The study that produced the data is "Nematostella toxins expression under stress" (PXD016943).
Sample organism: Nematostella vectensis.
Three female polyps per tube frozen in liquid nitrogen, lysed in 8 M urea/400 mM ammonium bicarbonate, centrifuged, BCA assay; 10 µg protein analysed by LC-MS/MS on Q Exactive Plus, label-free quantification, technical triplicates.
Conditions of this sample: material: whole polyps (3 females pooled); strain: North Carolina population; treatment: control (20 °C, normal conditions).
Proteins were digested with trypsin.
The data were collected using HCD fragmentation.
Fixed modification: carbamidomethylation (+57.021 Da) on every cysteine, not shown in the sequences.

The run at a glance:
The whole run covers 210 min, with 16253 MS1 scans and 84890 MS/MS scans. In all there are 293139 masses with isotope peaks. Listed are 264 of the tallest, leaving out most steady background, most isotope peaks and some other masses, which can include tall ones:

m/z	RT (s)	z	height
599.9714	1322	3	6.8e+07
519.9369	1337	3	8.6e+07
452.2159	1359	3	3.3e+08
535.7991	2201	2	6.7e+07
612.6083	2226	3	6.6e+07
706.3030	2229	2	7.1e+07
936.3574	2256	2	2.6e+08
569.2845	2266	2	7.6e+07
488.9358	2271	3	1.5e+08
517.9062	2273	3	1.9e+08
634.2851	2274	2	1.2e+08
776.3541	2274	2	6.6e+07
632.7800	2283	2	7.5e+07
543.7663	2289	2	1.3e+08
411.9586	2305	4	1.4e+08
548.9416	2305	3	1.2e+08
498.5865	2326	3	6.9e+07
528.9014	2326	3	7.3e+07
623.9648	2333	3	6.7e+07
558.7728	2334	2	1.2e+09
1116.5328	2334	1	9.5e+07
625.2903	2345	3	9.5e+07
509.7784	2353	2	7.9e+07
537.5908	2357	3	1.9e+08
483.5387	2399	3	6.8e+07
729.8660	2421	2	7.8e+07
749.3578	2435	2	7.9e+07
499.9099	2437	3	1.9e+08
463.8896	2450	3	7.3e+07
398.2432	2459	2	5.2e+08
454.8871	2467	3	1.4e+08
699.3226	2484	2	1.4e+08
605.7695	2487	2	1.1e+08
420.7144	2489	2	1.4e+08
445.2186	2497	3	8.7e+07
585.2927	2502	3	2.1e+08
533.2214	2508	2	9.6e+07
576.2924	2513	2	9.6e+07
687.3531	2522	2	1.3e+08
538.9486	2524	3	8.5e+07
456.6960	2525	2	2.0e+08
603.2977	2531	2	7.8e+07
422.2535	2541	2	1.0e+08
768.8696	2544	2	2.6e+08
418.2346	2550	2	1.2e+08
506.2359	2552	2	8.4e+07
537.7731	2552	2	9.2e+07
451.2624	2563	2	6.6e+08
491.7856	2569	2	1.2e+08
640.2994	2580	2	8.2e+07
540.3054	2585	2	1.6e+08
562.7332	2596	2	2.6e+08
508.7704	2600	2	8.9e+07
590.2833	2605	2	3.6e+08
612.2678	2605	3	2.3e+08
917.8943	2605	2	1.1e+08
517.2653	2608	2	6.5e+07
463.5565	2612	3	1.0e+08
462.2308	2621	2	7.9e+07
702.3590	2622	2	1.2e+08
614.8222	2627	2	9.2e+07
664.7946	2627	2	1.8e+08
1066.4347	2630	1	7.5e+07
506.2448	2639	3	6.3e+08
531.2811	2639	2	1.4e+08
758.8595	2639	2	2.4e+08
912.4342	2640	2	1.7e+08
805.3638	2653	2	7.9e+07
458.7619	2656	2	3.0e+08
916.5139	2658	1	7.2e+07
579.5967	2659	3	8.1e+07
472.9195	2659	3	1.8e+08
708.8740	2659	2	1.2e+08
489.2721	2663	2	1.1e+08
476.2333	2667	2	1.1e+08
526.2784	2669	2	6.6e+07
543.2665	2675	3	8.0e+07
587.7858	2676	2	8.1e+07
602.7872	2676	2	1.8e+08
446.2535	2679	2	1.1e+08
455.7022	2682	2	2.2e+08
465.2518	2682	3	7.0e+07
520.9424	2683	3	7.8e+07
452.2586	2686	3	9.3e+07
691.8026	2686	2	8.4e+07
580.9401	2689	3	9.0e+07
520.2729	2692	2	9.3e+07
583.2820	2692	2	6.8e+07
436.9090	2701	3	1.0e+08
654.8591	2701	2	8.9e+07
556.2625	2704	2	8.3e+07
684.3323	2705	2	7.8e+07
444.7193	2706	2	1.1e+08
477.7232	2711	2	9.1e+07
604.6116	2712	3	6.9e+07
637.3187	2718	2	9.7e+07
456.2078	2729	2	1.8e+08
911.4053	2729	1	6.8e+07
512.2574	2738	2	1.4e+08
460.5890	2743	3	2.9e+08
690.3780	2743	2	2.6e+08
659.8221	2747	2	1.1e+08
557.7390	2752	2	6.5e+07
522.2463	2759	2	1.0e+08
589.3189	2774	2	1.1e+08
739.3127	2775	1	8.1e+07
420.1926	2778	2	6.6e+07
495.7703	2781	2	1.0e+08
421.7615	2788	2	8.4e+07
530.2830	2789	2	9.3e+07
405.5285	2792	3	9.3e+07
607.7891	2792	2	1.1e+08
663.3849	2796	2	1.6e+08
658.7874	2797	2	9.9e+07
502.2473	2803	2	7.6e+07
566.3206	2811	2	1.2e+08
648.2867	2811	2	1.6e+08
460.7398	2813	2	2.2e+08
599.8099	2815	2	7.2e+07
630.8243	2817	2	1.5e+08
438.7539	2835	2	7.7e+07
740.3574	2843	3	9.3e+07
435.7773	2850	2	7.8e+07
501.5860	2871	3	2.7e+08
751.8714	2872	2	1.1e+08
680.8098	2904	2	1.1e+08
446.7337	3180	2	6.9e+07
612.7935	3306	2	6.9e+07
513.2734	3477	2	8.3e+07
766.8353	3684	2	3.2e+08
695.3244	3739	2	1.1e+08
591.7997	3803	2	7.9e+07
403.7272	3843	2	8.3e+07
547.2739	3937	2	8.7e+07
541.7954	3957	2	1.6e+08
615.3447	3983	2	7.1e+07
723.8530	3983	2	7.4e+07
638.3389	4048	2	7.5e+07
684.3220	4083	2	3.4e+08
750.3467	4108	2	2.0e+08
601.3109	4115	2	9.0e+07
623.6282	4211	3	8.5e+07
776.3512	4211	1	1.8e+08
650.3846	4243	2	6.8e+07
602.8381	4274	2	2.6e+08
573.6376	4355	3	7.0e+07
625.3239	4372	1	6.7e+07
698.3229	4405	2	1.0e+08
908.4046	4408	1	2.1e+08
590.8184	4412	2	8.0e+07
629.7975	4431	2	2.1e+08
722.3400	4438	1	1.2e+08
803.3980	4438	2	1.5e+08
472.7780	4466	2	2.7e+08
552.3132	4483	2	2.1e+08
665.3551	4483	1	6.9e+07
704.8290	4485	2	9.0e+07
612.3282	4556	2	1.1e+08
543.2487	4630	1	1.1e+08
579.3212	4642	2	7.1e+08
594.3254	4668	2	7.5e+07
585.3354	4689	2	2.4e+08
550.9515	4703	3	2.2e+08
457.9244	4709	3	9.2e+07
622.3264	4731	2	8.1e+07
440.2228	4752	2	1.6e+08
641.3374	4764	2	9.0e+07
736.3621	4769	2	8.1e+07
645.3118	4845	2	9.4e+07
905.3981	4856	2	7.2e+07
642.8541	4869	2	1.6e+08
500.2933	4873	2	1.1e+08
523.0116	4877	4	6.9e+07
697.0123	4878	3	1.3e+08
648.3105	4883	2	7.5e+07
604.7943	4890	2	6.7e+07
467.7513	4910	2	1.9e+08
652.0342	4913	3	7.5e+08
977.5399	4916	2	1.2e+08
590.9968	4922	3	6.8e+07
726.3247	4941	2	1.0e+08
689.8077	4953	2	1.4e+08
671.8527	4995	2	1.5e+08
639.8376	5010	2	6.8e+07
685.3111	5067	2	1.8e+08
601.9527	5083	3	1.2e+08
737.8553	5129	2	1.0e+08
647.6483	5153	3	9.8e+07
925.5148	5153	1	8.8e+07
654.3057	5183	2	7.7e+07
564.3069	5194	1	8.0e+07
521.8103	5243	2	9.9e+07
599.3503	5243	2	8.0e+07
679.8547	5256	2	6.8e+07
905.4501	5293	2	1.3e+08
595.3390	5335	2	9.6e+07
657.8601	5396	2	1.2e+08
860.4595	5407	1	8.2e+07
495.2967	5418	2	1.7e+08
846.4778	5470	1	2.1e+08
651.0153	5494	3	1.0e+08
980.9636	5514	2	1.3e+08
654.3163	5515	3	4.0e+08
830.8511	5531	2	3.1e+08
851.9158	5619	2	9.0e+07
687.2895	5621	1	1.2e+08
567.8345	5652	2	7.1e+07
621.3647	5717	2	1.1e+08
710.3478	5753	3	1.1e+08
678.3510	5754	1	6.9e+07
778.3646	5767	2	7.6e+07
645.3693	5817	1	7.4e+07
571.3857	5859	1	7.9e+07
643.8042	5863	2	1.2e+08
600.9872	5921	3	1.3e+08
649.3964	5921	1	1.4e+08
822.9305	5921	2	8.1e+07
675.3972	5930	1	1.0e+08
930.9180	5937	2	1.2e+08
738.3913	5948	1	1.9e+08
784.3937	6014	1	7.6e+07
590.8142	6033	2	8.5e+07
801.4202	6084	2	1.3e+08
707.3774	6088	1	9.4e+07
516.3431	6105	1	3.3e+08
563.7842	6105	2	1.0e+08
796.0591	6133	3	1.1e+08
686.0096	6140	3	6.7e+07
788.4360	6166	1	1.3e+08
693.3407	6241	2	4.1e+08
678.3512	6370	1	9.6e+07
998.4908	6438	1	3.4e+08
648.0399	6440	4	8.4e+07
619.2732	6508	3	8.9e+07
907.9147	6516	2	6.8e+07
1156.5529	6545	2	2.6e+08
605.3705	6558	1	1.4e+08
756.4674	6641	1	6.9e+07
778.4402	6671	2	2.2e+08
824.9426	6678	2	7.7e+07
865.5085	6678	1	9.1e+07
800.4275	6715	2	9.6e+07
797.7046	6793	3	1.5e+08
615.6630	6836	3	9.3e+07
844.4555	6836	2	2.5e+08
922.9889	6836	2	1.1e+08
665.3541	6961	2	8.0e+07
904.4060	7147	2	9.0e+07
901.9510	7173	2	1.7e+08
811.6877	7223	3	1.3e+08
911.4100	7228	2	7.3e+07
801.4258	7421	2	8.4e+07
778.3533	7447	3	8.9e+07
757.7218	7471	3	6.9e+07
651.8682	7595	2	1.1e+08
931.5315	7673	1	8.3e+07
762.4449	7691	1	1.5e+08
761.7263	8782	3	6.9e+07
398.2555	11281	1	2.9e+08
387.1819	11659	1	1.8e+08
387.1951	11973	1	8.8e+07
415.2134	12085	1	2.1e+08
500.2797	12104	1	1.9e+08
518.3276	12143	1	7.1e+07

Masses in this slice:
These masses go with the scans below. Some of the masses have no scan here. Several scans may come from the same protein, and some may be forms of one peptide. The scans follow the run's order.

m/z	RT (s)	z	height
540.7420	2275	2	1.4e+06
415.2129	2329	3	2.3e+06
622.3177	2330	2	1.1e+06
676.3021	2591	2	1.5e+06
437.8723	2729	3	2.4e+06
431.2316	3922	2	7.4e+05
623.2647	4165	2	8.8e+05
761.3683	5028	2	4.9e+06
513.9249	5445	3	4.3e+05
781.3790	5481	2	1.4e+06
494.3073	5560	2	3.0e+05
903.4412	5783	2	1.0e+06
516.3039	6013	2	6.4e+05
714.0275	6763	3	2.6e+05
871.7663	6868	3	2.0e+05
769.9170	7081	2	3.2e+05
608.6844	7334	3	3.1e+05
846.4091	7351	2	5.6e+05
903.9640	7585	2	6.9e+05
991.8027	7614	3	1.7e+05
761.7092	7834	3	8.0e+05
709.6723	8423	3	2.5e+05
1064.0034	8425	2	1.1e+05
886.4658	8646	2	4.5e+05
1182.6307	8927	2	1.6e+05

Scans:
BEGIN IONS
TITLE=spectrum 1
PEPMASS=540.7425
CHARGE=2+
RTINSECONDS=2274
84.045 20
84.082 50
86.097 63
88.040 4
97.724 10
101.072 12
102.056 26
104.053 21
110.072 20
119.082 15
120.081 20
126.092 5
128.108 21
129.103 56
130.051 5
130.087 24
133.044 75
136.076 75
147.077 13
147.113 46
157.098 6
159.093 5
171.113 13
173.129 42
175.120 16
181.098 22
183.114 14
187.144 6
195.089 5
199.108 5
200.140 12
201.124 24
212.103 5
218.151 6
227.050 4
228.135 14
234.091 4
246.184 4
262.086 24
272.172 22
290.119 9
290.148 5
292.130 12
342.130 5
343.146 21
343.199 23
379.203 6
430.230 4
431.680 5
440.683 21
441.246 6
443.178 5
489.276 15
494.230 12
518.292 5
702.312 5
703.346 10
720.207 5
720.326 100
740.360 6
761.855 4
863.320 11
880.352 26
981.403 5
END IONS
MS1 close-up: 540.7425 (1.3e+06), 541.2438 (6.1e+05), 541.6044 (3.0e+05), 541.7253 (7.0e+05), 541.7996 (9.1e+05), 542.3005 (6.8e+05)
Assignments:
| m/z | ion |
|---|---|
| 147.113 | y1 |
| 379.203 | y3 |
| 494.230 | y4 |
| 720.326 | y6 |
| 880.352 | y7 |
| 440.683 | y7^2 |
| 981.403 | y8 |
| 201.124 | b2 |
| 129.103 | y1-H2O |
| 130.087 | y1-NH3 |
| 702.312 | y6-H2O |
| 431.680 | y7-H2O^2 |
| 183.114 | b2-H2O |
| 343.146 | b3-H2O |
| 173.129 | a2 |
| 342.130 | internal-PED |
| 443.178 | internal-PEDT |
| 84.045 | imm E-H2O |
| 84.082 | imm K-NH3 |
| 88.040 | imm D |
| 102.056 | imm E |
| 104.053 | imm M |
| 133.044 | imm C(cam) |
Candidates:
  VTCPEDTMK: 0.99
From: Phosphomannomutase (NEMVEDRAFT_v1g159761, A7RKH5)

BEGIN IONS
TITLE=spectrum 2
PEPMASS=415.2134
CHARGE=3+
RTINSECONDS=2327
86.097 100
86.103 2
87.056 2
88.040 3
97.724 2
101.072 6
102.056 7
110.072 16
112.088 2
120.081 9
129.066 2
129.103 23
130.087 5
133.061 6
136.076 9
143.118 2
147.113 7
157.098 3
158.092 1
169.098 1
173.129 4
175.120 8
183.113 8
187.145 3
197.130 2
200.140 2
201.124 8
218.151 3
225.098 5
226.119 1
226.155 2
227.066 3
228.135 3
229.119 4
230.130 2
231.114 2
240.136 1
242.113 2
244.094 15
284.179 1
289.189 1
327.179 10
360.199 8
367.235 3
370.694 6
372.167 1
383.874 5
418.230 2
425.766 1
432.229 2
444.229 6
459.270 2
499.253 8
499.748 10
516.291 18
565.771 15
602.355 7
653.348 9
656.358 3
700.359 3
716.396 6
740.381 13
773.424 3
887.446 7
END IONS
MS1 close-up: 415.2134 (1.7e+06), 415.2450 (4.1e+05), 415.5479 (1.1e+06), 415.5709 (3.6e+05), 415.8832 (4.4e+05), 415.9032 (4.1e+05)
Assignments:
| m/z | ion |
|---|---|
| 175.120 | y1 |
| 360.199 | y3 |
| 459.270 | y4 |
| 516.291 | y5 |
| 653.348 | y6 |
| 327.179 | y6^2 |
| 740.381 | y7 |
| 370.694 | y7^2 |
| 887.446 | y8 |
| 444.229 | y8^2 |
| 565.771 | y10^2 |
| 229.119 | b2 |
| 158.092 | y1-NH3 |
| 499.748 | y9-NH3^2 |
| 201.124 | a2 |
| 129.103 | internal-GV-CO |
| 157.098 | internal-GV |
| 225.098 | internal-SH |
| 228.135 | internal-GVA |
| 244.094 | internal-DQ |
| 372.167 | internal-FSH |
| 86.097 | imm L/I |
| 87.056 | imm N |
| 88.040 | imm D |
| 101.072 | imm Q |
| 110.072 | imm H |
| 112.088 | imm R-NH3 |
| 120.081 | imm F |
Candidates:
  IDQFSHGVANR: 0.99
From: Glutamine synthetase (NEMVEDRAFT_v1g243257, A7S6S5)

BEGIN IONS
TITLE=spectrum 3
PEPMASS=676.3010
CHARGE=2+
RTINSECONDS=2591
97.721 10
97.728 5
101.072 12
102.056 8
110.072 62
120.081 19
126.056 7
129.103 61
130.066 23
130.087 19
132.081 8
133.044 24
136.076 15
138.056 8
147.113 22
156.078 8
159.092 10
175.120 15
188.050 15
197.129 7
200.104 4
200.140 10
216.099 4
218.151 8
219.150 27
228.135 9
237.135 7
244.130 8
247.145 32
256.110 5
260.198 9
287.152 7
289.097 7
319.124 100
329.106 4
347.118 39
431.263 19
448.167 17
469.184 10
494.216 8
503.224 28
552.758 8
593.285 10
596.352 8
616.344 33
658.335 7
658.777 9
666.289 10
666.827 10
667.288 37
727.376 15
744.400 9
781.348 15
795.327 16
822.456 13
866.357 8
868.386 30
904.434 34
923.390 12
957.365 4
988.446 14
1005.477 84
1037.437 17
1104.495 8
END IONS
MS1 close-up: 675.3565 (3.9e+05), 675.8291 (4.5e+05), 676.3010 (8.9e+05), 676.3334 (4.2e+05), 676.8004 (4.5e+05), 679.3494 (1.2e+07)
Assignments:
| m/z | ion |
|---|---|
| 147.113 | y1 |
| 260.198 | y2 |
| 431.263 | y4 |
| 616.344 | y6 |
| 744.400 | y7 |
| 904.434 | y8 |
| 1005.477 | y9 |
| 347.118 | b2 |
| 448.167 | b3 |
| 129.103 | y1-H2O |
| 130.087 | y1-NH3 |
| 727.376 | y7-NH3 |
| 988.446 | y9-NH3 |
| 329.106 | b2-H2O |
| 133.044 | a1 |
| 319.124 | a2 |
| 200.140 | internal-NL-CO |
| 228.135 | internal-NL |
| 289.097 | internal-CQ |
| 101.072 | imm Q |
| 159.092 | imm W |
Candidates:
  CWTCQGQGNLK: 0.99
From: Protein SSUH2 homolog (NEMVEDRAFT_v1g100491, A7S166)

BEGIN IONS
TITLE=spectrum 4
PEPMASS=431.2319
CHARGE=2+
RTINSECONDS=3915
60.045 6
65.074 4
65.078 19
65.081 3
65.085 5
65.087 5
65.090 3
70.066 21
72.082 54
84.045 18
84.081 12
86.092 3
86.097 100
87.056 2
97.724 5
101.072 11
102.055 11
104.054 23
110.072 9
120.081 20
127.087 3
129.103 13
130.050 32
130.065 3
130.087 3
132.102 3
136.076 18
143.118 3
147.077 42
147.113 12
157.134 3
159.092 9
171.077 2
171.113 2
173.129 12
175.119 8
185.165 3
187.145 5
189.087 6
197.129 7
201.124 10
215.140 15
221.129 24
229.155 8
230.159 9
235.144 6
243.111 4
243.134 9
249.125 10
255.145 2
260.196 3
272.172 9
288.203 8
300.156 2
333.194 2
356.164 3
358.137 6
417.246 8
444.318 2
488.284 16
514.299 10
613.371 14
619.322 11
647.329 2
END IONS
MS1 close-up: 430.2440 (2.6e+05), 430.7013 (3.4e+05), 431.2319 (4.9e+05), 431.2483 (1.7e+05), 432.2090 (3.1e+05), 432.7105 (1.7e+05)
Assignments:
| m/z | ion |
|---|---|
| 175.119 | y1 |
| 288.203 | y2 |
| 417.246 | y3 |
| 488.284 | y4 |
| 619.322 | y5 |
| 243.134 | b2 |
| 356.164 | b3-H2O |
| 102.055 | a1 |
| 215.140 | a2 |
| 84.045 | imm E-H2O |
| 86.097 | imm L/I |
| 104.054 | imm M |
Candidates:
  ELMAELR: 0.95
From: Phosphomannomutase (NEMVEDRAFT_v1g159761, A7RKH5)

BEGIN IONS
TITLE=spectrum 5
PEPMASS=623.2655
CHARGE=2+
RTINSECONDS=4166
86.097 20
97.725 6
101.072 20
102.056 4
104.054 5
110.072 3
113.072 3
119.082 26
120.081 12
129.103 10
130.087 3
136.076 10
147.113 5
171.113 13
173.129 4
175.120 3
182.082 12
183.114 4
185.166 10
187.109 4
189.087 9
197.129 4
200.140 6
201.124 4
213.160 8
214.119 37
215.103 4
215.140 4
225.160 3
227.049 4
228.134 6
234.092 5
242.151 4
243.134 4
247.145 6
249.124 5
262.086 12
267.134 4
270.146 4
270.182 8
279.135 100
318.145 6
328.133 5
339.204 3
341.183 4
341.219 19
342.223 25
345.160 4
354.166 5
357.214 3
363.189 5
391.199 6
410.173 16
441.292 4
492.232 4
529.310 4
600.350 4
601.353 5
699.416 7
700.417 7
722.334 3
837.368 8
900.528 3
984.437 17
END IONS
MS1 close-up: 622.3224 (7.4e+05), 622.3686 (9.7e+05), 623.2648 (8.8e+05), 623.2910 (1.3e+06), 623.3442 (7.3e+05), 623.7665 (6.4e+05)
Assignments:
| m/z | ion |
|---|---|
| 147.113 | y1 |
| 363.189 | y3 |
| 492.232 | y4 |
| 722.334 | y6 |
| 837.368 | y7 |
| 984.437 | y8 |
| 262.086 | b2 |
| 129.103 | y1-H2O |
| 130.087 | y1-NH3 |
| 234.092 | a2 |
| 102.056 | imm E |
| 104.054 | imm M |
| 120.081 | imm F |
Candidates:
  TCFDVMESEK: 0.99
From: Glutamine synthetase (NEMVEDRAFT_v1g243257, A7S6S5)

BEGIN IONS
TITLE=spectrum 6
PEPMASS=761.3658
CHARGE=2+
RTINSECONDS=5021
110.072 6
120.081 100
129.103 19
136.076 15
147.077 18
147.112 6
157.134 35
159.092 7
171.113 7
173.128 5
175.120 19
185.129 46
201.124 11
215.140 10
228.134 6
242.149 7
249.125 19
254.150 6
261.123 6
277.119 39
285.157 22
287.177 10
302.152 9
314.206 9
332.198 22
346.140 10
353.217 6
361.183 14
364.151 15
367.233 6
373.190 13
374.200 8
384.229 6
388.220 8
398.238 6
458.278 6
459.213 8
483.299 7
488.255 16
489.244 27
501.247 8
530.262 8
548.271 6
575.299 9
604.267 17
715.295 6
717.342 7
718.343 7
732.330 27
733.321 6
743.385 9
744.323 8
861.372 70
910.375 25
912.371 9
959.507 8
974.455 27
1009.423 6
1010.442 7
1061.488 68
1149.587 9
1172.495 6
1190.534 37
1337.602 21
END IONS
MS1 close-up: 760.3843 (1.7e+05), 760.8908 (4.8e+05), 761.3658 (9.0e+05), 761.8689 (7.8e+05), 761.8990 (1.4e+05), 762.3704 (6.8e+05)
Assignments:
| m/z | ion |
|---|---|
| 175.120 | y1 |
| 361.183 | y3 |
| 489.244 | y4 |
| 604.267 | y5 |
| 732.330 | y6 |
| 861.372 | y7 |
| 974.455 | y8 |
| 1061.488 | y9 |
| 1190.534 | y10 |
| 1337.602 | y11 |
| 185.129 | b2 |
| 332.198 | b3 |
| 548.271 | b5 |
| 530.262 | b5-H2O |
| 157.134 | a2 |
| 173.128 | internal-SI-CO |
| 201.124 | internal-SI |
| 249.125 | internal-FE-CO |
| 277.119 | internal-FE |
| 346.140 | internal-FES-H2O |
| 364.151 | internal-FES |
| 459.213 | internal-ESIE |
| 120.081 | imm F |
Candidates:
  ALFESIEQDQGER: 0.99
From: HNF-HNF class homeobox protein (Q0ZRG4)

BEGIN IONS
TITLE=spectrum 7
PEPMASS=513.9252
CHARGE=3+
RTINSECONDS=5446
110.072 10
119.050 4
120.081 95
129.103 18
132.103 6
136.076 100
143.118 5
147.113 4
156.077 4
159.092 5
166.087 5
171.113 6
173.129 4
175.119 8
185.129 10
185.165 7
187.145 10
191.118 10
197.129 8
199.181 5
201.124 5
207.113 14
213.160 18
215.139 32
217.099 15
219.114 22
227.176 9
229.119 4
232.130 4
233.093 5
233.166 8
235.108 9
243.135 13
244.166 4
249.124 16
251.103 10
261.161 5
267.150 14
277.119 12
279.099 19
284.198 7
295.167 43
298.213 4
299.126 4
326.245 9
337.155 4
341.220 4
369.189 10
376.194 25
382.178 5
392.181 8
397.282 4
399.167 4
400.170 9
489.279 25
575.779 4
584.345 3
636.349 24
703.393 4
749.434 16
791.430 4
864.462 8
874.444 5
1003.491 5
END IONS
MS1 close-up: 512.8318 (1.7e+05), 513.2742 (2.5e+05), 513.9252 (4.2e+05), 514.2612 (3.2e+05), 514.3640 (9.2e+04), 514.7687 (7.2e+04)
Assignments:
| m/z | ion |
|---|---|
| 232.130 | y2 |
| 369.189 | y3 |
| 874.444 | y7 |
| 1003.491 | y8 |
| 575.779 | y9^2 |
| 243.135 | b2 |
| 215.139 | a2 |
| 110.072 | imm H |
| 120.081 | imm F |
| 136.076 | imm Y |
Candidates:
  IEFFEYDKVHNV: 0.80
From: Phosphomannomutase (NEMVEDRAFT_v1g159761, A7RKH5), if the peptide is right

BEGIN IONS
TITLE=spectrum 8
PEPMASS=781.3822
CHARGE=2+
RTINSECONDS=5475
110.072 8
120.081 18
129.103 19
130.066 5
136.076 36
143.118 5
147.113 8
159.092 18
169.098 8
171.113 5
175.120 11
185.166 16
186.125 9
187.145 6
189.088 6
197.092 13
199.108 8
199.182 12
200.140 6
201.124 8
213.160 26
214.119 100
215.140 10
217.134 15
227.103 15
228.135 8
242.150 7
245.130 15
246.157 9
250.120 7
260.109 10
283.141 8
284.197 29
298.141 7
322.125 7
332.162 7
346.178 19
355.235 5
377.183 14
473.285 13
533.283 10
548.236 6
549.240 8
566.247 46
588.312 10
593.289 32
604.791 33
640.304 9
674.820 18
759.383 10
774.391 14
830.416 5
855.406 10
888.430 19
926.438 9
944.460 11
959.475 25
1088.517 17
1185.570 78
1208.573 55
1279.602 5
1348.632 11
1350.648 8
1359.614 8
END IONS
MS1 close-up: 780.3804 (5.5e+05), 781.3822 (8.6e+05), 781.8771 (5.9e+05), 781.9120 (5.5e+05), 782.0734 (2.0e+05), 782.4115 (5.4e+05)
Assignments:
| m/z | ion |
|---|---|
| 175.120 | y1 |
| 246.157 | y2 |
| 473.285 | y4 |
| 588.312 | y5 |
| 774.391 | y6 |
| 888.430 | y7 |
| 959.475 | y8 |
| 1088.517 | y9 |
| 1185.570 | y10 |
| 593.289 | y10^2 |
| 1348.632 | y11 |
| 674.820 | y11^2 |
| 214.119 | b2 |
| 377.183 | b3 |
| 197.092 | b2-NH3 |
| 186.125 | a2 |
| 199.108 | internal-PE-CO |
| 200.140 | internal-NL-CO |
| 227.103 | internal-PE |
| 228.135 | internal-NL |
| 298.141 | internal-PEA |
| 136.076 | imm Y |
| 159.092 | imm W |
Candidates:
  VNYPEANWDNLAR: 0.99
From: glutamyl aminopeptidase (NEMVEDRAFT_v1g207110, A7S5H5)

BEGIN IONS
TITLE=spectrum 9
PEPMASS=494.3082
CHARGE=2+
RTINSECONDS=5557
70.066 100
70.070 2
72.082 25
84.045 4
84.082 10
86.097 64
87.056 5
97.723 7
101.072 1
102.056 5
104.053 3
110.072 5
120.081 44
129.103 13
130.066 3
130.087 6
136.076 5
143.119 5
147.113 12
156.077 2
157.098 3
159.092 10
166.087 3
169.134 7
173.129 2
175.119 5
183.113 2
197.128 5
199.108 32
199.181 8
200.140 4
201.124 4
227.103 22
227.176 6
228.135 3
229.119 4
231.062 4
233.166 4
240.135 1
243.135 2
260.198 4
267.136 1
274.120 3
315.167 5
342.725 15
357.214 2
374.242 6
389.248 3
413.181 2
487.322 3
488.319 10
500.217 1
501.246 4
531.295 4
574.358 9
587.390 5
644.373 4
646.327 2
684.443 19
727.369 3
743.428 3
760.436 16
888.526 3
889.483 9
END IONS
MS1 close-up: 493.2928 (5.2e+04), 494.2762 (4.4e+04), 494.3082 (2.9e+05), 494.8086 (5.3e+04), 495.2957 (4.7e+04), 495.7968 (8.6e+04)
Assignments:
| m/z | ion |
|---|---|
| 175.119 | y1 |
| 389.248 | y3 |
| 488.319 | y4 |
| 587.390 | y5 |
| 684.443 | y6 |
| 342.725 | y6^2 |
| 888.526 | y8 |
| 157.098 | b2 |
| 129.103 | a2 |
| 169.134 | internal-PV-CO |
| 173.129 | internal-VT-CO |
| 183.113 | internal-VT-H2O |
| 197.128 | internal-PV |
| 201.124 | internal-VT |
| 70.066 | imm P |
| 72.082 | imm V |
| 86.097 | imm L/I |
| 120.081 | imm F |
Candidates:
  VGFPVVTIR: 0.90
From: glutamyl aminopeptidase (NEMVEDRAFT_v1g207110, A7S5H5)

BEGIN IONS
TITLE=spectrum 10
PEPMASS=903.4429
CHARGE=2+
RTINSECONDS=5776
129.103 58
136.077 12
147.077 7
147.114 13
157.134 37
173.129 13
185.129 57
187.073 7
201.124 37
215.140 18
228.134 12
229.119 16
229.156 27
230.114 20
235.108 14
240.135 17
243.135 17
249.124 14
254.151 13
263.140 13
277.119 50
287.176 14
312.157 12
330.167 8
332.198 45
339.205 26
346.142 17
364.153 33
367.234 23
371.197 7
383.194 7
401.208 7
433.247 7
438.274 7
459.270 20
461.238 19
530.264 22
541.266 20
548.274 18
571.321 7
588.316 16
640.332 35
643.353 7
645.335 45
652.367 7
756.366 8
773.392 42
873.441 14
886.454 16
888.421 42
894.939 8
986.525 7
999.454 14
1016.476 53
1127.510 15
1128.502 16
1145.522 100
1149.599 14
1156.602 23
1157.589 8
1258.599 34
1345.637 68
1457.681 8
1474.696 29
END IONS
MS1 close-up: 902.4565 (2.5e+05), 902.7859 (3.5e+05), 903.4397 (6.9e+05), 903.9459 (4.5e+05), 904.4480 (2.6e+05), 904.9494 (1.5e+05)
Against scan 6, this peptide measures about 284.15 Da heavier. The peaks in common include that scan's b2, b3 and b5. Shifted by that mass: scan 6's y1 to 459.270 (y4 here), y3 to 645.335 (y6 here), y4 to 773.392 (y7 here), y5 to 888.421 (y8 here), y6 to 1016.476 (y9 here).
Assignments:
| m/z | ion |
|---|---|
| 459.270 | y4 |
| 588.316 | y5 |
| 645.335 | y6 |
| 773.392 | y7 |
| 888.421 | y8 |
| 1016.476 | y9 |
| 1145.522 | y10 |
| 1258.599 | y11 |
| 1345.637 | y12 |
| 1474.696 | y13 |
| 185.129 | b2 |
| 332.198 | b3 |
| 461.238 | b4 |
| 548.274 | b5 |
| 228.134 | y2-H2O |
| 229.119 | y2-NH3 |
| 756.366 | y7-NH3 |
| 999.454 | y9-NH3 |
| 1127.510 | y10-H2O |
| 1128.502 | y10-NH3 |
| 530.264 | b5-H2O |
| 643.353 | b6-H2O |
| 157.134 | a2 |
| 433.247 | a4 |
| 173.129 | internal-SI-CO |
| 187.073 | internal-GE |
| 201.124 | internal-SI |
| 215.140 | internal-IE-CO |
| 243.135 | internal-IE |
| 249.124 | internal-FE-CO |
| 277.119 | internal-FE |
| 312.157 | internal-ESI-H2O |
| 330.167 | internal-ESI |
| 346.142 | internal-FES-H2O |
| 364.153 | internal-FES |
| 371.197 | internal-IEQ |
Candidates:
  ALFESIEQDQGERGNL: 0.99
From: HNF-HNF class homeobox protein (Q0ZRG4)

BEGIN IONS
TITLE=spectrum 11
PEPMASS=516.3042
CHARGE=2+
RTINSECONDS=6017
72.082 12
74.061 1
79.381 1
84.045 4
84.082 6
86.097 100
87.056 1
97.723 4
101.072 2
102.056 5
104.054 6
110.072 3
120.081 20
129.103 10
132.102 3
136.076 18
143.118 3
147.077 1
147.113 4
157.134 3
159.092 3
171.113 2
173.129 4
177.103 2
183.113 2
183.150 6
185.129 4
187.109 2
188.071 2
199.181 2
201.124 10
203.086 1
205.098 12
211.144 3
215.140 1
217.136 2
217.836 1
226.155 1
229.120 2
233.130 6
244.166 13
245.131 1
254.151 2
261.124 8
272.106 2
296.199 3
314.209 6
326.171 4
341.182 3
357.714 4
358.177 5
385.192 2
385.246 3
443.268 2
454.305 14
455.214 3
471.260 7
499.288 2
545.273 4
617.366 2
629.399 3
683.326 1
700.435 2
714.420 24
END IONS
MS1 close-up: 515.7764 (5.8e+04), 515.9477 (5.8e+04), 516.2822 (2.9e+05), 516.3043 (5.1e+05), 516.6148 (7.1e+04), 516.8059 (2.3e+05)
Assignments:
| m/z | ion |
|---|---|
| 147.113 | y1 |
| 244.166 | y2 |
| 454.305 | y4 |
| 617.366 | y5 |
| 714.420 | y6 |
| 357.714 | y6^2 |
| 205.098 | b2 |
| 129.103 | y1-H2O |
| 226.155 | y2-H2O |
| 177.103 | a2 |
| 143.118 | internal-GI-CO |
| 171.113 | internal-GI |
| 183.150 | internal-IP-CO |
| 211.144 | internal-IP |
| 233.130 | internal-PY-CO |
| 261.124 | internal-PY |
| 358.177 | internal-PYP |
| 471.260 | internal-IPYP |
| 84.082 | imm K-NH3 |
| 86.097 | imm L/I |
| 120.081 | imm F |
| 136.076 | imm Y |
Candidates:
  FGIPYPLPK: 0.99
From: glutamyl aminopeptidase (NEMVEDRAFT_v1g207110, A7S5H5)

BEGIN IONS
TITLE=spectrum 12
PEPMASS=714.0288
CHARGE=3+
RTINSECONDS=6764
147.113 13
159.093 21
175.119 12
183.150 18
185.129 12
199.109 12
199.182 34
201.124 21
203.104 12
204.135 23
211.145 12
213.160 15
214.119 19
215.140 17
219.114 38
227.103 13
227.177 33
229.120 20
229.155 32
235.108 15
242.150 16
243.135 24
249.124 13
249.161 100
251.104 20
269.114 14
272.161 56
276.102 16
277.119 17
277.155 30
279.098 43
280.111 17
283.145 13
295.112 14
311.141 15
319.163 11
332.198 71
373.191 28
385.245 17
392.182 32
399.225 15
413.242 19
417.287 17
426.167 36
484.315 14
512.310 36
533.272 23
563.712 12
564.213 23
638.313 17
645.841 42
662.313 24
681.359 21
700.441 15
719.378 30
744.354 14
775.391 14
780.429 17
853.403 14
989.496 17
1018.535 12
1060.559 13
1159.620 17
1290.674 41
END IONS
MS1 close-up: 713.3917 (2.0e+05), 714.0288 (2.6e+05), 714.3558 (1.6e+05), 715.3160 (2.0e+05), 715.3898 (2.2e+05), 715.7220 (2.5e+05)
Assignments:
| m/z | ion |
|---|---|
| 147.113 | y1 |
| 204.135 | y2 |
| 319.163 | y3 |
| 681.359 | y6 |
| 780.429 | y7 |
| 1290.674 | y12 |
| 645.841 | y12^2 |
| 719.378 | y13^2 |
| 277.155 | b2 |
| 392.182 | b3 |
| 249.161 | a2 |
| 426.167 | internal-DYF |
Candidates:
  LYDYFFPENGLVAYKDGK selected as M+1: 0.99
From: Phosphomannomutase (NEMVEDRAFT_v1g159761, A7RKH5)

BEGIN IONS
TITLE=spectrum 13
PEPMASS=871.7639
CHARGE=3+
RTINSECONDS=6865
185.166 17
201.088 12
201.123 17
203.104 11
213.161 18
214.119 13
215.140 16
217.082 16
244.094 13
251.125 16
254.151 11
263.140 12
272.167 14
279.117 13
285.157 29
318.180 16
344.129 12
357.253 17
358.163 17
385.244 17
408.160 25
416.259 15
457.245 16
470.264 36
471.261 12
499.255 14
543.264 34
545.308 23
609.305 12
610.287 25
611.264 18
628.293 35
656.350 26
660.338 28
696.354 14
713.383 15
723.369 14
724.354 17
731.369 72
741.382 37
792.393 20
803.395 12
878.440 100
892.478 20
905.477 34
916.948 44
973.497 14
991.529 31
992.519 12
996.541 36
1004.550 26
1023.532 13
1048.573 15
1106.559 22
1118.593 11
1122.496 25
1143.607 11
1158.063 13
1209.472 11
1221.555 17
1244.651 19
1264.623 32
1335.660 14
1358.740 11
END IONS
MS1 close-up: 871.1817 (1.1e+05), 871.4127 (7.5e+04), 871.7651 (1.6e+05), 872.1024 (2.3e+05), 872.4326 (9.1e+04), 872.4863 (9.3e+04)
Assignments:
| m/z | ion |
|---|---|
| 416.259 | y3 |
| 545.308 | y4 |
| 660.338 | y5 |
| 731.369 | y6 |
| 878.440 | y7 |
| 991.529 | y8 |
| 1106.559 | y9 |
| 1264.623 | y11 |
| 1335.660 | y12 |
| 217.082 | b2 |
| 792.393 | b7 |
| 905.477 | b8 |
| 1004.550 | b9 |
| 1118.593 | b10 |
Candidates:
  TDLPDHLIVNCAGTDIFADEQIR: 0.99
From: Protein SSUH2 homolog (NEMVEDRAFT_v1g100491, A7S166)

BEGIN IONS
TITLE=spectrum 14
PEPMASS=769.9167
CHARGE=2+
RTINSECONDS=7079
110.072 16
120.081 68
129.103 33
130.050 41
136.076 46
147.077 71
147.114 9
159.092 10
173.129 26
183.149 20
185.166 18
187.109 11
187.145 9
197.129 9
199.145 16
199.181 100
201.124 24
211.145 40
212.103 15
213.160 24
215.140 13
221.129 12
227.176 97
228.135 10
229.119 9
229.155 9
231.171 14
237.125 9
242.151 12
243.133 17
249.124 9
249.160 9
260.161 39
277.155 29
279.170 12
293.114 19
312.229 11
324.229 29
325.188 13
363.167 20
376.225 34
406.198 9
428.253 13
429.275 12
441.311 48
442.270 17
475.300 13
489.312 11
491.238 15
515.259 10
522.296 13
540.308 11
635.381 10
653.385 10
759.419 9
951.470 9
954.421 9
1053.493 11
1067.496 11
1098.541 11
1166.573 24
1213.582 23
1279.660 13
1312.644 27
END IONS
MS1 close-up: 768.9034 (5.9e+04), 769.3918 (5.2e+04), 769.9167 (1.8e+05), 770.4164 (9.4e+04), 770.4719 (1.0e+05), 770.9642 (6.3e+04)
Assignments:
| m/z | ion |
|---|---|
| 147.077 | y1 |
| 260.161 | y2 |
| 1098.541 | y9 |
| 1213.582 | y10 |
| 1312.644 | y11 |
| 227.176 | b2 |
| 1166.573 | b10 |
| 1279.660 | b11 |
| 130.050 | y1-NH3 |
| 242.151 | y2-H2O |
| 243.133 | y2-NH3 |
| 199.181 | a2 |
| 185.166 | internal-LV-CO |
| 213.160 | internal-LV |
| 249.160 | internal-YL-CO |
| 277.155 | internal-YL |
| 120.081 | imm F |
| 136.076 | imm Y |
Candidates:
  ILVDFDDKGYLLQ: 0.99
From: HNF-HNF class homeobox protein (Q0ZRG4)

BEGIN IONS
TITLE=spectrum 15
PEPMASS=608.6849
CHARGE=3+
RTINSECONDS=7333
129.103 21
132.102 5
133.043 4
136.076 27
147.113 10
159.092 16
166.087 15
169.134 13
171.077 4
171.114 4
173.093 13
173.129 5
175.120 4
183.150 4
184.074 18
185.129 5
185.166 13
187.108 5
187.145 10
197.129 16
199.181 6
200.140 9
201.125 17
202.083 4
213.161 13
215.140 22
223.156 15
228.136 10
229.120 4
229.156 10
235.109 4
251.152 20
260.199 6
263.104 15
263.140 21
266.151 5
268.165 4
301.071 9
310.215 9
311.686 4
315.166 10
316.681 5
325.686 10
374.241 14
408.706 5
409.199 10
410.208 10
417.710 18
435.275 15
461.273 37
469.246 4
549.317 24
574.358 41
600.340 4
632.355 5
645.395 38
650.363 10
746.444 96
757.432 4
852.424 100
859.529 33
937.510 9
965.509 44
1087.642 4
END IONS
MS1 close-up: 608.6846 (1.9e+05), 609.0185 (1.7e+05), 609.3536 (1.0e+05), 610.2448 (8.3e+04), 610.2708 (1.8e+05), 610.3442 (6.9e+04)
Assignments:
| m/z | ion |
|---|---|
| 147.113 | y1 |
| 260.199 | y2 |
| 374.241 | y3 |
| 461.273 | y4 |
| 574.358 | y5 |
| 645.395 | y6 |
| 746.444 | y7 |
| 859.529 | y8 |
| 1087.642 | y10 |
| 251.152 | b2 |
| 435.275 | b4 |
| 549.317 | b5 |
| 650.363 | b6 |
| 325.686 | b6^2 |
| 852.424 | b8 |
| 965.509 | b9 |
| 129.103 | y1-H2O |
| 632.355 | b6-H2O |
| 316.681 | b6-H2O^2 |
| 417.710 | b8-H2O^2 |
| 223.156 | a2 |
| 937.510 | a9 |
| 173.093 | internal-TA |
| 173.129 | internal-IS-CO |
| 184.074 | internal-SN-H2O |
| 185.129 | internal-IA |
| 187.145 | internal-IT-CO |
| 197.129 | internal-IT-H2O |
| 200.140 | internal-LN-CO |
| 201.125 | internal-IS |
| 202.083 | internal-SN |
| 215.140 | internal-IT |
| 228.136 | internal-LN |
| 229.120 | internal-DI |
| 315.166 | internal-ISN |
Candidates:
  HIALNTSDIITAISNLK: 0.99
From: HNF-HNF class homeobox protein (Q0ZRG4)

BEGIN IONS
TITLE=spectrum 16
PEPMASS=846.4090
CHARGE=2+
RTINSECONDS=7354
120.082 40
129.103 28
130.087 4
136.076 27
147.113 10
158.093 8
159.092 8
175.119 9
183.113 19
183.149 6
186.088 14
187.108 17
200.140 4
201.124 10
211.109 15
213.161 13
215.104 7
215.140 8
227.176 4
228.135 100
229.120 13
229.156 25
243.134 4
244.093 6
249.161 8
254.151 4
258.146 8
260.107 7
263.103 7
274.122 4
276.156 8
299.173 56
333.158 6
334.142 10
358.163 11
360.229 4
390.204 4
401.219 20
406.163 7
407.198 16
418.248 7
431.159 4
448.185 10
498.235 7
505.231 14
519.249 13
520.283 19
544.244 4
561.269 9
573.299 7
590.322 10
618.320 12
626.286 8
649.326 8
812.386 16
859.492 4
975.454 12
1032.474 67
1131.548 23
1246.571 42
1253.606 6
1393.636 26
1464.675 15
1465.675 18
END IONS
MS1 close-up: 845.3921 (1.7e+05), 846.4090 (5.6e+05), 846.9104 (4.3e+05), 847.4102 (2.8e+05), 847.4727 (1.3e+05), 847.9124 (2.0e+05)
Assignments:
| m/z | ion |
|---|---|
| 147.113 | y1 |
| 276.156 | y2 |
| 407.198 | y3 |
| 520.283 | y4 |
| 649.326 | y5 |
| 812.386 | y6 |
| 975.454 | y7 |
| 1032.474 | y8 |
| 1131.548 | y9 |
| 1246.571 | y10 |
| 1393.636 | y11 |
| 1464.675 | y12 |
| 228.135 | b2 |
| 299.173 | b3 |
| 561.269 | b5 |
| 129.103 | y1-H2O |
| 130.087 | y1-NH3 |
| 258.146 | y2-H2O |
| 211.109 | b2-NH3 |
| 544.244 | b5-NH3 |
| 200.140 | a2 |
| 158.093 | internal-NA-CO |
| 186.088 | internal-NA |
| 187.108 | internal-DV-CO |
| 215.104 | internal-DV |
| 215.140 | internal-EL-CO |
| 243.134 | internal-EL |
| 263.103 | internal-FD |
| 333.158 | internal-NAF |
| 334.142 | internal-AFD |
| 448.185 | internal-NAFD |
| 120.082 | imm F |
| 136.076 | imm Y |
| 1465.675 | y12 M+1 |
Candidates:
  LNAFDVGYYELMEK: 0.99
From: glutamyl aminopeptidase (NEMVEDRAFT_v1g207110, A7S5H5)

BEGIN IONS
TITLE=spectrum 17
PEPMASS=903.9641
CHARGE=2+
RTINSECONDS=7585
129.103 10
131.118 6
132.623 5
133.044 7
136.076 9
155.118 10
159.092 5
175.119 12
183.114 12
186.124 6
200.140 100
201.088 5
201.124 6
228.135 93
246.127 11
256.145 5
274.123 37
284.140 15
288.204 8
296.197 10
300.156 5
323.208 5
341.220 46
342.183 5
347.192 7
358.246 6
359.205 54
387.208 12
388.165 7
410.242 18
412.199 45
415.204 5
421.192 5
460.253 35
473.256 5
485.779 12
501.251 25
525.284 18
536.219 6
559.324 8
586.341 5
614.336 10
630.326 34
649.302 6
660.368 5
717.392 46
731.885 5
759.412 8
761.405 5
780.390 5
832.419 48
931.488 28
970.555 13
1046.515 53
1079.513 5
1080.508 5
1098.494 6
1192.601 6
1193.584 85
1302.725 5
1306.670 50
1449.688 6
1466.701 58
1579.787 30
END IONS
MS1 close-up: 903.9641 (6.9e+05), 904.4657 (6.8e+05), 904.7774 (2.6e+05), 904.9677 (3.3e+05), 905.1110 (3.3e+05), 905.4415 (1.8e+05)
Assignments:
| m/z | ion |
|---|---|
| 175.119 | y1 |
| 359.205 | y3 |
| 460.253 | y4 |
| 559.324 | y5 |
| 660.368 | y6 |
| 717.392 | y7 |
| 832.419 | y8 |
| 931.488 | y9 |
| 1046.515 | y10 |
| 1193.584 | y11 |
| 1306.670 | y12 |
| 1466.701 | y13 |
| 1579.787 | y14 |
| 228.135 | b2 |
| 341.220 | b3 |
| 501.251 | b4 |
| 614.336 | b5 |
| 761.405 | b6 |
| 342.183 | y3-NH3 |
| 323.208 | b3-H2O |
| 200.140 | a2 |
| 473.256 | a4 |
| 586.341 | a5 |
| 183.114 | internal-TV-H2O |
| 201.124 | internal-TV |
| 246.127 | internal-LC-CO |
| 274.123 | internal-LC |
| 387.208 | internal-ILC |
| 421.192 | internal-CLF |
| 536.219 | internal-CLFD |
| 133.044 | imm C(cam) |
Candidates:
  NILCLFDVDGTVTPSR: 0.99
From: Phosphomannomutase (NEMVEDRAFT_v1g159761, A7RKH5)

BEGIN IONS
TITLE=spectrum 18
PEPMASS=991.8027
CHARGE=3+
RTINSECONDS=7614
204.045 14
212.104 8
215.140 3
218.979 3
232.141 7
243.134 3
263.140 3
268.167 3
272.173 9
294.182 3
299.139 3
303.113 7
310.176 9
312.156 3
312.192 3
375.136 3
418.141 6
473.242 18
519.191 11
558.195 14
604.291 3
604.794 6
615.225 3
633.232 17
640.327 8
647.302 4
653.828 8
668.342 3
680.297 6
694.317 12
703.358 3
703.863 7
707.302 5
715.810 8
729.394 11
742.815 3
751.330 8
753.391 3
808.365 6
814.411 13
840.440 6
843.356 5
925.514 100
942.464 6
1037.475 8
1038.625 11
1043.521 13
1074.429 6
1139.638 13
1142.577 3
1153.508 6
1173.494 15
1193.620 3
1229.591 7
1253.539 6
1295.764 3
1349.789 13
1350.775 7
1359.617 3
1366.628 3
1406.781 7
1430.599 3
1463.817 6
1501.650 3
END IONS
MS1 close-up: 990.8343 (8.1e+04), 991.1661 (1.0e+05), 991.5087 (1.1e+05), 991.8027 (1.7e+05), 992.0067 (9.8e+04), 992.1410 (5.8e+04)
Assignments:
| m/z | ion |
|---|---|
| 310.176 | y2 |
| 473.242 | y3 |
| 814.411 | y7 |
| 942.464 | y8 |
| 1043.521 | y9 |
| 1142.577 | y10 |
| 1074.429 | b10 |
| 1173.494 | b11 |
| 680.297 | b12^2 |
| 1430.599 | b13 |
| 715.810 | b13^2 |
| 1501.650 | b14 |
| 751.330 | b14^2 |
| 707.302 | b13-NH3^2 |
| 742.815 | b14-NH3^2 |
Candidates:
  HSYGNANTNDVWAALESVTQGNGIYYK selected as M+1: 0.90
From: glutamyl aminopeptidase (NEMVEDRAFT_v1g207110, A7S5H5)

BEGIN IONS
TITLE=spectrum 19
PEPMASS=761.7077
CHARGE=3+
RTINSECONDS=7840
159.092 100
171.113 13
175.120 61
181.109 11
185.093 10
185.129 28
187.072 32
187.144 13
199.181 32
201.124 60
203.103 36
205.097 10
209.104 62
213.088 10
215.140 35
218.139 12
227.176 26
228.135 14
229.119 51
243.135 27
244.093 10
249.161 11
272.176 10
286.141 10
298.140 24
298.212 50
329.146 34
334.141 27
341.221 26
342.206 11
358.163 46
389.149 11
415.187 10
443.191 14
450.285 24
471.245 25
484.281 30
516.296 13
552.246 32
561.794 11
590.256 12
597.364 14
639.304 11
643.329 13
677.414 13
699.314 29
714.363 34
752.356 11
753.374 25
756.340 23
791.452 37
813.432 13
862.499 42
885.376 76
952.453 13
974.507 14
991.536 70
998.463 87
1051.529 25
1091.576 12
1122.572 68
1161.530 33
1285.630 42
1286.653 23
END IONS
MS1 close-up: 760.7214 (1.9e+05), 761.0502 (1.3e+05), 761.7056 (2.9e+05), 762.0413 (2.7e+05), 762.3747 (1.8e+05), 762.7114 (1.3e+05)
Assignments:
| m/z | ion |
|---|---|
| 175.120 | y1 |
| 450.285 | y3 |
| 677.414 | y5 |
| 791.452 | y6 |
| 862.499 | y7 |
| 991.536 | y8 |
| 1122.572 | y9 |
| 561.794 | y9^2 |
| 1285.630 | y10 |
| 643.329 | y10^2 |
| 209.104 | b2 |
| 552.246 | b5 |
| 699.314 | b6 |
| 756.340 | b7 |
| 885.376 | b8 |
| 443.191 | b8^2 |
| 998.463 | b9 |
| 1161.530 | b10 |
| 974.507 | y8-NH3 |
| 181.109 | a2 |
| 187.072 | internal-GE |
| 205.097 | internal-FG |
| 215.140 | internal-EL-CO |
| 228.135 | internal-NI |
| 243.135 | internal-EL |
| 334.141 | internal-FGE |
| 415.187 | internal-AEDV |
Candidates:
  HAEDVFGELYMEANNIFKR: 0.99
From: Wiskott-Aldrich syndrome protein family member (NEMVEDRAFT_v1g129274, A7SRY9)

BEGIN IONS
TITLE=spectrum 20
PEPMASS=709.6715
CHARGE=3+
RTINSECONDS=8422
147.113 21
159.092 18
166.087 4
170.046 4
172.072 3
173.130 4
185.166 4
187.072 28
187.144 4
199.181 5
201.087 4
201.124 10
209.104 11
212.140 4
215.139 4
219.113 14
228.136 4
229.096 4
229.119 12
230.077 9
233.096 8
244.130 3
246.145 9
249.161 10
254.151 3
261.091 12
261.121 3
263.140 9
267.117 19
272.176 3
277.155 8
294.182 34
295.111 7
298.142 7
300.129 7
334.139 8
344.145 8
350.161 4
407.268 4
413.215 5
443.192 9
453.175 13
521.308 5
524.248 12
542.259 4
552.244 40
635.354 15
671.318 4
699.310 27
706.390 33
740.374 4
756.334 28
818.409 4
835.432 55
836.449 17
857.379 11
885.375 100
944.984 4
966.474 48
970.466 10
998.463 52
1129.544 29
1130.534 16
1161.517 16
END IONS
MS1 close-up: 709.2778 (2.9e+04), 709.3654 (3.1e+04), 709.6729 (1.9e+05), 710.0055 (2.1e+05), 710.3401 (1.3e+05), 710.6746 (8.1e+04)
Against scan 19, this peptide measures about 156.11 Da lighter. Recurring here: that scan's b2, b5, b6, b7, b8, b8^2, b9 and b10. Moved by the same mass: that scan's y3 to 294.182 (y2 here), y5 to 521.308 (y4 here), y6 to 635.354 (y5 here), y7 to 706.390 (y6 here), y8 to 835.432 (y7 here).
Assignments:
| m/z | ion |
|---|---|
| 147.113 | y1 |
| 294.182 | y2 |
| 407.268 | y3 |
| 521.308 | y4 |
| 635.354 | y5 |
| 706.390 | y6 |
| 835.432 | y7 |
| 966.474 | y8 |
| 1129.544 | y9 |
| 209.104 | b2 |
| 453.175 | b4 |
| 552.244 | b5 |
| 699.310 | b6 |
| 350.161 | b6^2 |
| 756.334 | b7 |
| 885.375 | b8 |
| 443.192 | b8^2 |
| 998.463 | b9 |
| 1161.517 | b10 |
| 277.155 | y2-NH3 |
| 818.409 | y7-NH3 |
| 524.248 | a5 |
| 671.318 | a6 |
| 857.379 | a8 |
| 970.466 | a9 |
| 187.072 | internal-GE |
| 201.087 | internal-AE |
| 228.136 | internal-NI |
| 229.096 | internal-NN |
| 233.096 | internal-ME-CO |
| 261.091 | internal-ME |
| 267.117 | internal-YM-CO |
| 295.111 | internal-YM |
| 300.129 | internal-ANN |
| 334.139 | internal-FGE |
| 344.145 | internal-EDV |
| 413.215 | internal-ANNI |
Candidates:
  HAEDVFGELYMEANNIFK: 0.99
From: Wiskott-Aldrich syndrome protein family member (NEMVEDRAFT_v1g129274, A7SRY9)

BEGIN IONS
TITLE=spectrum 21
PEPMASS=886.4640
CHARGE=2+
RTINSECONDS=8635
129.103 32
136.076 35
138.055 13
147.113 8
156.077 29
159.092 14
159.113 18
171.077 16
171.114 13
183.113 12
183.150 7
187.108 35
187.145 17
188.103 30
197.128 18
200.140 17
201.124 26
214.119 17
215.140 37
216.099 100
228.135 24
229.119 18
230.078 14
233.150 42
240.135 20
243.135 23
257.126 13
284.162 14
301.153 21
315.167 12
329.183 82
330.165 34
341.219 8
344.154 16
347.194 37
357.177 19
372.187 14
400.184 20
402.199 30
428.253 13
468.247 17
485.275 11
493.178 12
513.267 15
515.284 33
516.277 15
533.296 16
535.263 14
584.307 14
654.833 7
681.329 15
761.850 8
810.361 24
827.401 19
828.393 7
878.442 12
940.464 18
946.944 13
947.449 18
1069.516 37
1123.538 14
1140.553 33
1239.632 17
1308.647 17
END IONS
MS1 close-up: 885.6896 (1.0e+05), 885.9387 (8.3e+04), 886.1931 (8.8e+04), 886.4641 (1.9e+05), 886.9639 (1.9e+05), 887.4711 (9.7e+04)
Assignments:
| m/z | ion |
|---|---|
| 233.150 | y2 |
| 347.194 | y3 |
| 533.296 | y5 |
| 171.114 | b2 |
| 400.184 | b4 |
| 513.267 | b5 |
| 584.307 | b6 |
| 827.401 | b8 |
| 940.464 | b9 |
| 1069.516 | b10 |
| 1140.553 | b11 |
| 1239.632 | b12 |
| 215.140 | y2-H2O |
| 329.183 | y3-H2O |
| 330.165 | y3-NH3 |
| 428.253 | y4-H2O |
| 515.284 | y5-H2O |
| 681.329 | b7-NH3 |
| 810.361 | b8-NH3 |
| 1123.538 | b11-NH3 |
| 1308.647 | b13-H2O |
| 372.187 | a4 |
| 485.275 | a5 |
| 301.153 | internal-SVN |
| 315.167 | internal-VNT |
| 357.177 | internal-NEL |
| 402.199 | internal-SVNT |
Candidates:
  IGDNLANELEAVSVNTL: 0.99
From: Wiskott-Aldrich syndrome protein family member (NEMVEDRAFT_v1g129274, A7SRY9)

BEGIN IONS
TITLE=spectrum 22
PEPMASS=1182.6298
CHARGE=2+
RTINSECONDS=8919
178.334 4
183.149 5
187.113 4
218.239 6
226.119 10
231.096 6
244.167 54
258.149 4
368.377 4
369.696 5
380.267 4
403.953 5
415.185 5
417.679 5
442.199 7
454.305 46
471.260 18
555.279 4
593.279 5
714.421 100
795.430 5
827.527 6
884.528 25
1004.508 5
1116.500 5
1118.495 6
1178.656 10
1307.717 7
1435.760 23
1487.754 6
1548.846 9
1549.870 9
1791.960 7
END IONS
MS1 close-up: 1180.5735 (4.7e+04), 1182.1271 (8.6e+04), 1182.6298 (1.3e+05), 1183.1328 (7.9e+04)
Assignments:
| m/z | ion |
|---|---|
| 244.167 | y2 |
| 454.305 | y4 |
| 714.421 | y6 |
| 884.528 | y8 |
| 1178.656 | y10 |
| 1435.760 | y12 |
| 1548.846 | y13 |
| 226.119 | b3-H2O |
| 442.199 | b5-H2O |
| 555.279 | b6-H2O |
| 231.096 | internal-TE |
| 471.260 | internal-IPYP |
Candidates:
  AATESLNQLEQFFGIPYPLPK selected as M+1: 0.85
From: glutamyl aminopeptidase (NEMVEDRAFT_v1g207110, A7S5H5)

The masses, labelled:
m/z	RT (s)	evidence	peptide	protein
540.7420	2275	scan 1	VTCPEDTMK	Phosphomannomutase (A7RKH5)
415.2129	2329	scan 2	IDQFSHGVANR	Glutamine synthetase (A7S6S5)
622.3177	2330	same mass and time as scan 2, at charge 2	IDQFSHGVANR	Glutamine synthetase (A7S6S5)
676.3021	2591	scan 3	CWTCQGQGNLK	Protein SSUH2 homolog (A7S166)
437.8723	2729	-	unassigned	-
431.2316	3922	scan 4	ELMAELR	Phosphomannomutase (A7RKH5)
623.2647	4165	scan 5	TCFDVMESEK	Glutamine synthetase (A7S6S5)
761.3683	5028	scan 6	ALFESIEQDQGER	HNF-HNF class homeobox protein (Q0ZRG4)
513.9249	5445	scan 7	IEFFEYDKVHNV (uncertain)	Phosphomannomutase (A7RKH5), if the peptide is right
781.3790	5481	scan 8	VNYPEANWDNLAR	glutamyl aminopeptidase (A7S5H5)
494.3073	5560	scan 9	VGFPVVTIR	glutamyl aminopeptidase (A7S5H5)
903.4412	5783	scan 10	ALFESIEQDQGERGNL	HNF-HNF class homeobox protein (Q0ZRG4)
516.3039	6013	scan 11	FGIPYPLPK	glutamyl aminopeptidase (A7S5H5)
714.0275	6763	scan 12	LYDYFFPENGLVAYKDGK selected as M+1	Phosphomannomutase (A7RKH5)
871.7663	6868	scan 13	TDLPDHLIVNCAGTDIFADEQIR	Protein SSUH2 homolog (A7S166)
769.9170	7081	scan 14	ILVDFDDKGYLLQ	HNF-HNF class homeobox protein (Q0ZRG4)
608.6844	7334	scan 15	HIALNTSDIITAISNLK	HNF-HNF class homeobox protein (Q0ZRG4)
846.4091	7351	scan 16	LNAFDVGYYELMEK	glutamyl aminopeptidase (A7S5H5)
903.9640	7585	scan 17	NILCLFDVDGTVTPSR	Phosphomannomutase (A7RKH5)
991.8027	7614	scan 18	HSYGNANTNDVWAALESVTQGNGIYYK selected as M+1	glutamyl aminopeptidase (A7S5H5)
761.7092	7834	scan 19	HAEDVFGELYMEANNIFKR	Wiskott-Aldrich syndrome protein family member (A7SRY9)
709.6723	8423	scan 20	HAEDVFGELYMEANNIFK	Wiskott-Aldrich syndrome protein family member (A7SRY9)
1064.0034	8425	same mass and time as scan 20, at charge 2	HAEDVFGELYMEANNIFK	Wiskott-Aldrich syndrome protein family member (A7SRY9)
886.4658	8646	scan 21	IGDNLANELEAVSVNTL	Wiskott-Aldrich syndrome protein family member (A7SRY9)
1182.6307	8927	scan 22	AATESLNQLEQFFGIPYPLPK selected as M+1	glutamyl aminopeptidase (A7S5H5)

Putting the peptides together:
- Scans 1, 4, 12 and 17: 4 peptides of Phosphomannomutase (NEMVEDRAFT_v1g159761, A7RKH5). These scans cover residues 9-24, 33-39, 67-84 and 235-243 of its 250 residues. Scan 7 may belong here too.
- Scans 2 and 5: 2 peptides of Glutamine synthetase (NEMVEDRAFT_v1g243257, A7S6S5). These scans cover residues 117-126 and 312-322 of its 368 residues.
- Scans 3 and 13: 2 peptides of Protein SSUH2 homolog (NEMVEDRAFT_v1g100491, A7S166). These scans cover residues 170-180 and 201-223 of its 306 residues.
- Scans 6, 10, 14 and 15: 4 peptides of HNF-HNF class homeobox protein (Q0ZRG4). These scans cover residues 758-774, 814-826 and 858-873 of its 873 residues.
- Scans 8, 9, 11, 16, 18 and 22: 6 peptides of glutamyl aminopeptidase (NEMVEDRAFT_v1g207110, A7S5H5). These scans cover residues 33-46, 72-92, 255-281, 291-299 and 378-390 of its 678 residues.
- Scans 19, 20 and 21: 3 peptides of Wiskott-Aldrich syndrome protein family member (NEMVEDRAFT_v1g129274, A7SRY9). These scans cover residues 18-34 and 47-65 of its 191 residues.